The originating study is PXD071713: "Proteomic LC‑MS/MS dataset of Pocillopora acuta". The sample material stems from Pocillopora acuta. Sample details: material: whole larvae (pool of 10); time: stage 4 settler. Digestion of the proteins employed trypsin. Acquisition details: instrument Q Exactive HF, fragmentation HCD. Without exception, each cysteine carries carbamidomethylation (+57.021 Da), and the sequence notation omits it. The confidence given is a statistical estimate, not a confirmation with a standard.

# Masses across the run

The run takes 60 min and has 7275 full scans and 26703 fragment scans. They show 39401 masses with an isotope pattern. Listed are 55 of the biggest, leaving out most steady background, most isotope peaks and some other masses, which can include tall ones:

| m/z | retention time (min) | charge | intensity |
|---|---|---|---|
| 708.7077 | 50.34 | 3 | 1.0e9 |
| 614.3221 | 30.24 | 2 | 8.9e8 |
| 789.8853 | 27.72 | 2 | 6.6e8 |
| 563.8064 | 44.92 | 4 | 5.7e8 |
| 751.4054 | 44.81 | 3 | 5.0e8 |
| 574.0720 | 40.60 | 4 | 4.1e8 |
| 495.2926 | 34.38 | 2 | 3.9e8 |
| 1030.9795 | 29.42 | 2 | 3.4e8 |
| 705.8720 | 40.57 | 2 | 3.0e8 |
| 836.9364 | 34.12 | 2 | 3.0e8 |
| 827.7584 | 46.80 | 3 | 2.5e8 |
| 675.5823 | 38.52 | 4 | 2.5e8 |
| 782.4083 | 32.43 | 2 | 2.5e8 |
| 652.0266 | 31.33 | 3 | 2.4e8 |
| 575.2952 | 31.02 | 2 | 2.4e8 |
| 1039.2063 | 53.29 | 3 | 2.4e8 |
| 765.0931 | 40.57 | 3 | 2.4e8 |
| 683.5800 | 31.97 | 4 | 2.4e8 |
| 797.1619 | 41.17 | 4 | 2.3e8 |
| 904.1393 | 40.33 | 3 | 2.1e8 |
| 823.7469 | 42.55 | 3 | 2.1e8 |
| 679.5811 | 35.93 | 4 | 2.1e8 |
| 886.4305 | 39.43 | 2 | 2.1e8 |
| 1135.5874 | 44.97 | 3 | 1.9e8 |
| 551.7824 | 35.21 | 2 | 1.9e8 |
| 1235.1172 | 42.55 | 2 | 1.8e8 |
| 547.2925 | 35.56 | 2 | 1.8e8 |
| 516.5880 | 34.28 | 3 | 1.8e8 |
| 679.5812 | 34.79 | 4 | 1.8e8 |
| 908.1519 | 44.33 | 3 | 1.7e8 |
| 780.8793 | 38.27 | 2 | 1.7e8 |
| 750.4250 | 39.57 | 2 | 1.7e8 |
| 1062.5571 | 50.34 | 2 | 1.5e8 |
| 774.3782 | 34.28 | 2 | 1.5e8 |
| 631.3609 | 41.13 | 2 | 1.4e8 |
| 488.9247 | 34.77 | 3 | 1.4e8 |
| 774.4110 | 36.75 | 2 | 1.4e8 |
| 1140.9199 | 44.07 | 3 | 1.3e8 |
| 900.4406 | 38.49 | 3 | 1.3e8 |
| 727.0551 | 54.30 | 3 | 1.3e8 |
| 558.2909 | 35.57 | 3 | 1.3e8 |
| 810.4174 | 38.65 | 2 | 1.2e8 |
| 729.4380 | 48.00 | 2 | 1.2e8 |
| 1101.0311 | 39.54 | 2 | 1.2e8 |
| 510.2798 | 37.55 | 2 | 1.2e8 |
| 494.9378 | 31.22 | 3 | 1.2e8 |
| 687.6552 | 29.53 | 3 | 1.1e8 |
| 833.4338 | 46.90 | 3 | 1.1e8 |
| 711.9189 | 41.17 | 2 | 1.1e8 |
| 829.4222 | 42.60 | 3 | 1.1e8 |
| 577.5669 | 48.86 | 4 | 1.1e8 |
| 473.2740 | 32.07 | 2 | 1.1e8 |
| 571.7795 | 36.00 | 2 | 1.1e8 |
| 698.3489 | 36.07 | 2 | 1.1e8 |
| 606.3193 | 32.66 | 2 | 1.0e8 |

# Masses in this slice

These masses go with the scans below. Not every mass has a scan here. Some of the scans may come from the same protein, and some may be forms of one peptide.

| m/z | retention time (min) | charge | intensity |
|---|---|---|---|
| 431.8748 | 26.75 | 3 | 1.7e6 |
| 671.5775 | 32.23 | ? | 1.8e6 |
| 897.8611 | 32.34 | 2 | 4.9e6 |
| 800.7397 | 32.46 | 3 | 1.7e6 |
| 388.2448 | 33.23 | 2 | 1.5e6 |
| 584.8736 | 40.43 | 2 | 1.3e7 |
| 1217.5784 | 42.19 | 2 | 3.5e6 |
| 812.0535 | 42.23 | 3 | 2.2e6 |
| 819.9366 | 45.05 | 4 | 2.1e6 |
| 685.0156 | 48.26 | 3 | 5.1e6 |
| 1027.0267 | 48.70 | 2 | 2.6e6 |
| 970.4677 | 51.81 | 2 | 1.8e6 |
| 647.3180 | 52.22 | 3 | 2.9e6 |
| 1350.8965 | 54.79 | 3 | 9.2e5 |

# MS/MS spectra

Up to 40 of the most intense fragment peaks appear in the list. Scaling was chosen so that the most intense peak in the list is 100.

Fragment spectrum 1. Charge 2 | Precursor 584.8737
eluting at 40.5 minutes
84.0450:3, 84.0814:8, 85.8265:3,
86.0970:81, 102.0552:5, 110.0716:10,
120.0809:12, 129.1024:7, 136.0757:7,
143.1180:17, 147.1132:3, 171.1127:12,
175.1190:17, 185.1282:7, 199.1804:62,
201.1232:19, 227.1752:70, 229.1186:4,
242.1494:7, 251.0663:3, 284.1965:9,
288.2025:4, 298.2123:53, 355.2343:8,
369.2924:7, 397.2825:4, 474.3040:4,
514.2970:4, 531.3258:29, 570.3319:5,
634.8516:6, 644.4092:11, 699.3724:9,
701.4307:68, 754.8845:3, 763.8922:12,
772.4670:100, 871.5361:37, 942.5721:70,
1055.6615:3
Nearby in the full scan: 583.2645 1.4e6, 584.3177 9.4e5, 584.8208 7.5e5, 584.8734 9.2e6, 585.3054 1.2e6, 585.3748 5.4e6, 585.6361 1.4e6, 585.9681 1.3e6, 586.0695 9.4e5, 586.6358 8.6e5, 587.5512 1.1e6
Marked peaks: 175.12 = y1, 474.30 = y4, 531.33 = y5, 644.41 = y6, 701.43 = y7, 772.47 = y8, 871.54 = y9, 942.57 = y10, 1055.66 = y11, 227.18 = b2, 298.21 = b3, 397.28 = b4, 514.30 = y5-NH3, 199.18 = a2, 143.12 = int AV-CO, 171.11 = int AV, 185.13 = int LA, 201.12 = int SI, 242.15 = int AVA, 284.20 = int LAV, 355.23 = int LAVA, 86.10 = immonium L/I
Suggested sequence: LLAVAGLGSIVR
Posterior probability: 99%
From: Actin-related protein 2/3 complex subunit 5 (PMEA_00020508, A0AAU9XBE9, Pocillopora meandrina)

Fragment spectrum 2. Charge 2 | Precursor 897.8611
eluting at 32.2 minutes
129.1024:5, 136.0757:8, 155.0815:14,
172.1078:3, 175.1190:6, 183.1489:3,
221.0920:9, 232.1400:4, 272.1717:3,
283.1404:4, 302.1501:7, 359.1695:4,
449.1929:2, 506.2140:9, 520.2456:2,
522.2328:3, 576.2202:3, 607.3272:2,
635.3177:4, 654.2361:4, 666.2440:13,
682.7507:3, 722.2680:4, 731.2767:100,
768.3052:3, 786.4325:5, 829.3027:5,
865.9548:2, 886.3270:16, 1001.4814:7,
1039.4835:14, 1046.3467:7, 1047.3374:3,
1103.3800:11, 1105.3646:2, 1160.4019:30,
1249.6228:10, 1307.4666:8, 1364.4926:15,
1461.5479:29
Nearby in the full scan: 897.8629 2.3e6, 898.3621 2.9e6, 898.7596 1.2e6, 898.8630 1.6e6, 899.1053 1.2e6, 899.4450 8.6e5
Marked peaks: 175.12 = y1, 232.14 = y2, 449.19 = y4, 506.21 = y5, 666.24 = y6, 829.30 = y7, 886.33 = y8, 1103.38 = y10, 1160.40 = y11, 1307.47 = y12, 654.24 = y12(2+), 1364.49 = y13, 682.75 = y13(2+), 1461.55 = y14, 731.28 = y14(2+), 221.09 = b2, 635.32 = b6, 607.33 = a6, 155.08 = int PG, 302.15 = int PGF, 359.17 = int PGFG, 576.22 = int PGFGGC, 136.08 = immonium Y
Suggested sequence: YGIPGFGGCGYCGGCGR
Posterior probability: 99%
From: Uncharacterized protein (pdam_00011479, A0A3M6TUS3, Pocillopora damicornis)

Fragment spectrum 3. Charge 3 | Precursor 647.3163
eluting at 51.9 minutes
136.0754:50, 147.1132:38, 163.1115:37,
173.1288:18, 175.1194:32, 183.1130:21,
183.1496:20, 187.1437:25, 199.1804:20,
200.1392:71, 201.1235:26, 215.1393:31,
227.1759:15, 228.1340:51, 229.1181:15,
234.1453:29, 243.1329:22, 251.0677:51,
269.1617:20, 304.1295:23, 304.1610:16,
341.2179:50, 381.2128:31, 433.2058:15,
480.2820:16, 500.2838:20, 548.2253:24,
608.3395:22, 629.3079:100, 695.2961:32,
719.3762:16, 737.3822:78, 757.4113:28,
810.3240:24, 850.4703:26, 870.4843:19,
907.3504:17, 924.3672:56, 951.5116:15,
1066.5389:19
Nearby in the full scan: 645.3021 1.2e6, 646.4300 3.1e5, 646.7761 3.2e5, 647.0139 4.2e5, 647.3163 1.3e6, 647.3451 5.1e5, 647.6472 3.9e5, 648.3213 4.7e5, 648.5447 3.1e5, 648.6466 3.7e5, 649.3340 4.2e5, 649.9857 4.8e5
Marked peaks: 175.12 = y1, 304.16 = y2, 433.21 = y3, 548.23 = y4, 695.30 = y5, 810.32 = y6, 924.37 = y7, 907.35 = y7-NH3
Suggested sequence: FTLEIEGLINDFDEER
Posterior probability: 90%
From: SH3 domain-containing protein (pdam_00011454, A0A3M6URV7, Pocillopora damicornis)

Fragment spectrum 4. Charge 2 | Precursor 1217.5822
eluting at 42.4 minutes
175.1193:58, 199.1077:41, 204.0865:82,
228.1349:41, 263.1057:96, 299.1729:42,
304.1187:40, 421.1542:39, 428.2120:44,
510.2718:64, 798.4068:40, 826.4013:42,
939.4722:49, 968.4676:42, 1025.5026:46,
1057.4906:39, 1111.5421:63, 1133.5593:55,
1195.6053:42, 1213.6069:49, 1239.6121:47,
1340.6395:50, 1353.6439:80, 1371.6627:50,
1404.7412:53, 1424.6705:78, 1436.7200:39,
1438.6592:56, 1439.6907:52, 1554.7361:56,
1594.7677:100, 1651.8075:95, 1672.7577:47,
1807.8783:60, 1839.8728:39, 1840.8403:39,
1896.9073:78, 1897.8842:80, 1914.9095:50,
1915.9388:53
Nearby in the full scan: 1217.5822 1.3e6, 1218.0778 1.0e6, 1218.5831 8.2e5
Marked peaks: 939.47 = y10, 1133.56 = y12, 1353.64 = y14, 1424.67 = y15, 1651.81 = y18, 1839.87 = y20, 1896.91 = y21, 1438.66 = b15, 1594.77 = b17, 826.40 = b18(2+), 1807.88 = b20, 228.13 = int GGL, 299.17 = int GGLA
Suggested sequence: LGYGFGGMGGLAGYHGVGGVTGTSVY
Posterior probability: 90%
From: Uncharacterized protein (pdam_00011479, A0A3M6TUS3, Pocillopora damicornis)

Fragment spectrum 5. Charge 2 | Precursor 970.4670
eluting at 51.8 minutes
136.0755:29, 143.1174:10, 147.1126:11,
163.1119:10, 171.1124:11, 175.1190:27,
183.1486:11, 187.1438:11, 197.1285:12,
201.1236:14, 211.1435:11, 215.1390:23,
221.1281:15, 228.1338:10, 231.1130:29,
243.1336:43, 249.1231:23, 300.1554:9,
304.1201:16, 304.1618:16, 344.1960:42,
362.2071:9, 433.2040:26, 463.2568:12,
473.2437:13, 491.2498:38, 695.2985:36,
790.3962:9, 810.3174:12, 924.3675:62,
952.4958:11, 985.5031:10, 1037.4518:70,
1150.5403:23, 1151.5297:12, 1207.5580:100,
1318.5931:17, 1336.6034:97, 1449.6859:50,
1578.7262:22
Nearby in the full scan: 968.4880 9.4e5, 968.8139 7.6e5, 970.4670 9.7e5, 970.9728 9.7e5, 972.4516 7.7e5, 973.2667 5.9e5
The same neutral mass as scan 3, at another charge and at about the same time. Shared peaks include that scan's y1, y2, y3, y5 and y7.
Marked peaks: 175.12 = y1, 304.16 = y2, 433.20 = y3, 695.30 = y5, 924.37 = y7, 1037.45 = y8, 1150.54 = y9, 1207.56 = y10, 1336.60 = y11, 1449.69 = y12, 1578.73 = y13, 249.12 = b2, 362.21 = b3, 491.25 = b4, 790.40 = b7, 1318.59 = y11-H2O, 231.11 = b2-H2O, 344.20 = b3-H2O, 473.24 = b4-H2O, 221.13 = a2, 463.26 = a4, 143.12 = int GL-CO, 171.11 = int GL, 187.14 = int TL-CO, 197.13 = int TL-H2O, 215.14 = int TL, 228.13 = int IN, 243.13 = int LE, 300.16 = int IEG
Suggested sequence: FTLEIEGLINDFDEER
Posterior probability: 99%
From: SH3 domain-containing protein (pdam_00011454, A0A3M6URV7, Pocillopora damicornis)

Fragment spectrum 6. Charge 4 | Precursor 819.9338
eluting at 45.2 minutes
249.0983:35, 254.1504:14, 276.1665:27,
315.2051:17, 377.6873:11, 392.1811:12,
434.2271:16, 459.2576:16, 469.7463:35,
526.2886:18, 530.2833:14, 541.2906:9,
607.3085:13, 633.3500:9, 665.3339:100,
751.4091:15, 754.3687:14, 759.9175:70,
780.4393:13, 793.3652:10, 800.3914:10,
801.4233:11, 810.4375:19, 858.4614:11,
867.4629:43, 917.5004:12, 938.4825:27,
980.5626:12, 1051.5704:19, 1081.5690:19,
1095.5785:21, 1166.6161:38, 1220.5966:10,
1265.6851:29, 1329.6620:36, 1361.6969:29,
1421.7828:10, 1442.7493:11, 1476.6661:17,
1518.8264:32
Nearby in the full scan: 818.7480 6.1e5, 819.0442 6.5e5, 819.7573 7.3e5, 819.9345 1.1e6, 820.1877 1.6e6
Marked peaks: 276.17 = y2, 867.46 = y7, 434.23 = y7(2+), 938.48 = y8, 469.75 = y8(2+), 1051.57 = y9, 526.29 = y9(2+), 1265.69 = y11, 633.35 = y11(2+), 392.18 = int YDL
Suggested sequence: GVVGQADLMKCLATKHQSSLTIATVYDLTR
Posterior probability: 60%
From: Lipoxygenase domain-containing protein (pdam_00002417, A0A3M6USK9, Pocillopora damicornis), if the peptide is right

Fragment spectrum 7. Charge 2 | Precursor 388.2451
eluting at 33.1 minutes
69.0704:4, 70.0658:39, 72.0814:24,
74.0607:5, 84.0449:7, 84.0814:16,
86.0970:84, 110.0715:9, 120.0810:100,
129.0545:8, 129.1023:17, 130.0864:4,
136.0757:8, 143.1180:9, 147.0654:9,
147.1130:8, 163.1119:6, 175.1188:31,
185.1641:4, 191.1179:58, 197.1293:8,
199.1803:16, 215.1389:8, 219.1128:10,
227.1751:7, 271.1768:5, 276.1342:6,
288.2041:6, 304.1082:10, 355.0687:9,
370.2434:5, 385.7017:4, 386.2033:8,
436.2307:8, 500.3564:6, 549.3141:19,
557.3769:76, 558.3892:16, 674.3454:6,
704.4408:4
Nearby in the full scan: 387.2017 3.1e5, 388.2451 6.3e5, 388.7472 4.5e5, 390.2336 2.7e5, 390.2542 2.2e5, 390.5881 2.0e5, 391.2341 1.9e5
Marked peaks: 175.12 = y1, 288.20 = y2, 500.36 = y4, 557.38 = y5, 704.44 = y6, 219.11 = b2, 276.13 = b3, 271.18 = y2-NH3, 370.24 = y3-NH3, 191.12 = a2, 72.08 = immonium V, 86.10 = immonium L/I, 120.08 = immonium F
Suggested sequence: AFGIVLR
Posterior probability: 95%
From: Actin-related protein 2/3 complex subunit 5 (PMEA_00020508, A0AAU9XBE9, Pocillopora meandrina)

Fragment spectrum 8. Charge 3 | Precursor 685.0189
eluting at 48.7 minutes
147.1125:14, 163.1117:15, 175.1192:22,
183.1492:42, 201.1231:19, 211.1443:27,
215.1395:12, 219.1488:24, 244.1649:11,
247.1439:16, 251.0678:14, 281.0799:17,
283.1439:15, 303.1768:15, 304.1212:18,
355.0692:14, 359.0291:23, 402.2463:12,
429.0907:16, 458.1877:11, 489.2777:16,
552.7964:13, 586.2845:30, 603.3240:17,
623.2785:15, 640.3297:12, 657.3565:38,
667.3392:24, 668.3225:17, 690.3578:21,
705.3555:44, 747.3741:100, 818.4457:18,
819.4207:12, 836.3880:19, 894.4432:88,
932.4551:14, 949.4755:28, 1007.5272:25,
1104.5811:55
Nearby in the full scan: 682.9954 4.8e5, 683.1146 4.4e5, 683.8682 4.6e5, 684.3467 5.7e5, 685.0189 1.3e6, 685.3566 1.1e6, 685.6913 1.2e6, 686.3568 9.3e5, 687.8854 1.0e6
Marked peaks: 175.12 = y1, 303.18 = y3, 402.25 = y4, 489.28 = y5, 603.32 = y6, 690.36 = y7, 747.37 = y8, 894.44 = y9, 1007.53 = y10, 1104.58 = y11, 552.80 = y11(2+), 247.14 = b2, 623.28 = b5, 836.39 = b7, 949.48 = b8, 657.36 = y13-H2O(2+), 932.46 = b8-NH3, 219.15 = a2, 183.15 = int LP-CO, 211.14 = int LP
Suggested sequence: VFFNDVNLPLFGSNSVAGR
Posterior probability: 99%
From: Superoxide dismutase copper/zinc binding domain-containing protein (PMEA_00009724, A0AAU9WR07, Pocillopora meandrina)

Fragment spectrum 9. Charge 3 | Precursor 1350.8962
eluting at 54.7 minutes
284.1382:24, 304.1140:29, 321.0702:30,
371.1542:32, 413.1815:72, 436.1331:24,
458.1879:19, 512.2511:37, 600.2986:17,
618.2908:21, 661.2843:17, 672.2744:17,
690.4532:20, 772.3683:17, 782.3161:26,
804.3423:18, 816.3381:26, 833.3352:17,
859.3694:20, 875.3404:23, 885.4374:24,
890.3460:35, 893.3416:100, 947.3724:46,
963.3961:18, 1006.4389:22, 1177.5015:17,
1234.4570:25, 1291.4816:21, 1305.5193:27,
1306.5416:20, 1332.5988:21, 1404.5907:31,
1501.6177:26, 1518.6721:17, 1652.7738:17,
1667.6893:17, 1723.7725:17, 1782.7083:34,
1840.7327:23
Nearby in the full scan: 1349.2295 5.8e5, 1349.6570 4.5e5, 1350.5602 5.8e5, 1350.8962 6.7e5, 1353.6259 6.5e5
Marked peaks: none
Suggested sequence: unknown

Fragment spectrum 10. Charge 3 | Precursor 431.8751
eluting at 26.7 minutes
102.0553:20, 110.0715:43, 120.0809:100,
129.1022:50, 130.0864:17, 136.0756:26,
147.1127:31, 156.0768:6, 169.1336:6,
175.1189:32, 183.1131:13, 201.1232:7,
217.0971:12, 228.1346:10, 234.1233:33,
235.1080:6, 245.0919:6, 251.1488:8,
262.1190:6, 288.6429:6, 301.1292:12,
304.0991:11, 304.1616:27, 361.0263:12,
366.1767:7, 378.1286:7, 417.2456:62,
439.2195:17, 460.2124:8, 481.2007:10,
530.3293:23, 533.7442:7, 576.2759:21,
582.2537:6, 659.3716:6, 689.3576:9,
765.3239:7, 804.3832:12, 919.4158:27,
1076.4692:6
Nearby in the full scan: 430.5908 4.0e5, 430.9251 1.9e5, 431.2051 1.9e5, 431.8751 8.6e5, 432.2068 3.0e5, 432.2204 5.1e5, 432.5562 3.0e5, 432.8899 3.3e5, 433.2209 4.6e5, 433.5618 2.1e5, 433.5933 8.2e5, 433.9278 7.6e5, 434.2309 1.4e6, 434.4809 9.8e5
Marked peaks: 147.11 = y1, 439.22 = y3, 576.28 = y4, 288.64 = y4(2+), 689.36 = y5, 804.38 = y6, 919.42 = y7, 460.21 = y7(2+), 533.74 = y8(2+), 228.13 = b2, 129.10 = y1-H2O, 130.09 = y1-NH3, 582.25 = y9-NH3(2+), 234.12 = int NF-CO, 251.15 = int IH, 262.12 = int NF, 301.13 = int HY, 366.18 = int DIH, 378.13 = int FDD, 481.20 = int DDIH, 102.06 = immonium E, 110.07 = immonium H, 120.08 = immonium F, 136.08 = immonium Y
Suggested sequence: INFDDIHYEK
Posterior probability: 99%
From: Uncharacterized protein (PMEA_00032719, A0AAU9XZF1, Pocillopora meandrina)

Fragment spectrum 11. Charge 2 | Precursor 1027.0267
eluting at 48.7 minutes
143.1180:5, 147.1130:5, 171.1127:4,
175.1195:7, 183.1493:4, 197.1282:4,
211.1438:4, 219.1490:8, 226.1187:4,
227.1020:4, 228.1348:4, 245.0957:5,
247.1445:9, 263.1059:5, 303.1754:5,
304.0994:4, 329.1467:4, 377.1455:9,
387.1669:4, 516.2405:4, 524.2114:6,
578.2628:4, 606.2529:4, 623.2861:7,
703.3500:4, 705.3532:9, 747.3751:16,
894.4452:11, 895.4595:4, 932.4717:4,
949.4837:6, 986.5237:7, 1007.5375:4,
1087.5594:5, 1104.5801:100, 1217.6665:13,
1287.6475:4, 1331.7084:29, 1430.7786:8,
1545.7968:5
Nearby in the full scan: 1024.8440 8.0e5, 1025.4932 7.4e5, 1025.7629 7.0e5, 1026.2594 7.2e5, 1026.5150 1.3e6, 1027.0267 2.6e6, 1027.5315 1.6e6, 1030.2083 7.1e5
The same neutral mass as scan 8, at another charge and at about the same time. The peaks in common include scan 8's b5, b8, y1, y3, y8, y9, y10 and y11.
Marked peaks: 175.12 = y1, 303.18 = y3, 747.38 = y8, 894.45 = y9, 1007.54 = y10, 1104.58 = y11, 1217.67 = y12, 1331.71 = y13, 1430.78 = y14, 1545.80 = y15, 247.14 = b2, 623.29 = b5, 949.48 = b8, 1087.56 = y11-NH3, 606.25 = b5-NH3, 219.15 = a2, 143.12 = int VA-CO, 171.11 = int VA, 183.15 = int LP-CO, 211.14 = int LP, 228.13 = int NL, 329.15 = int NDV, 377.15 = int FND, 524.21 = int FFND
Suggested sequence: VFFNDVNLPLFGSNSVAGR
Posterior probability: 99%
From: Superoxide dismutase copper/zinc binding domain-containing protein (PMEA_00009724, A0AAU9WR07, Pocillopora meandrina)

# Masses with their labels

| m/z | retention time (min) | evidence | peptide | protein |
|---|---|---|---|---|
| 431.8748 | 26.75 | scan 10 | INFDDIHYEK | Uncharacterized protein (A0AAU9XZF1) |
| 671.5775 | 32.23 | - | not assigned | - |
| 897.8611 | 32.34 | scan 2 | YGIPGFGGCGYCGGCGR | Uncharacterized protein (A0A3M6TUS3) |
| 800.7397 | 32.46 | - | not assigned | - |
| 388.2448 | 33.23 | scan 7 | AFGIVLR | Actin-related protein 2/3 complex subunit 5 (A0AAU9XBE9) |
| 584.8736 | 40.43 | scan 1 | LLAVAGLGSIVR | Actin-related protein 2/3 complex subunit 5 (A0AAU9XBE9) |
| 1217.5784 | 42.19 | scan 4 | LGYGFGGMGGLAGYHGVGGVTGTSVY | Uncharacterized protein (A0A3M6TUS3) |
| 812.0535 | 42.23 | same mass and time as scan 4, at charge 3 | LGYGFGGMGGLAGYHGVGGVTGTSVY | Uncharacterized protein (A0A3M6TUS3) |
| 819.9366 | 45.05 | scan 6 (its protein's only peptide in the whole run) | GVVGQADLMKCLATKHQSSLTIATVYDLTR (uncertain) | Lipoxygenase domain-containing protein (A0A3M6USK9), if the peptide is right (rests on one peptide) |
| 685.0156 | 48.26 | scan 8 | VFFNDVNLPLFGSNSVAGR | Superoxide dismutase copper/zinc binding domain-containing protein (A0AAU9WR07) |
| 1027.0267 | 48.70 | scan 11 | VFFNDVNLPLFGSNSVAGR | Superoxide dismutase copper/zinc binding domain-containing protein (A0AAU9WR07) |
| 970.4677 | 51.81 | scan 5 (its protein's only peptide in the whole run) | FTLEIEGLINDFDEER | SH3 domain-containing protein (A0A3M6URV7) (rests on one peptide) |
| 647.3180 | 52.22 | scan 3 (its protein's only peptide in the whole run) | FTLEIEGLINDFDEER | SH3 domain-containing protein (A0A3M6URV7) (rests on one peptide) |
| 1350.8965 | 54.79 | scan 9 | not assigned | - |

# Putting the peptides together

- Scans 1 and 7: 2 peptides of Actin-related protein 2/3 complex subunit 5 (PMEA_00020508, A0AAU9XBE9, Pocillopora meandrina). These scans cover residues 74-80 and 131-142 of its 150 residues.
- Scans 2 and 4: 2 peptides of Uncharacterized protein (pdam_00011479, A0A3M6TUS3, Pocillopora damicornis). These scans cover residues 1039-1055 and 1172-1197 of its 1380 residues.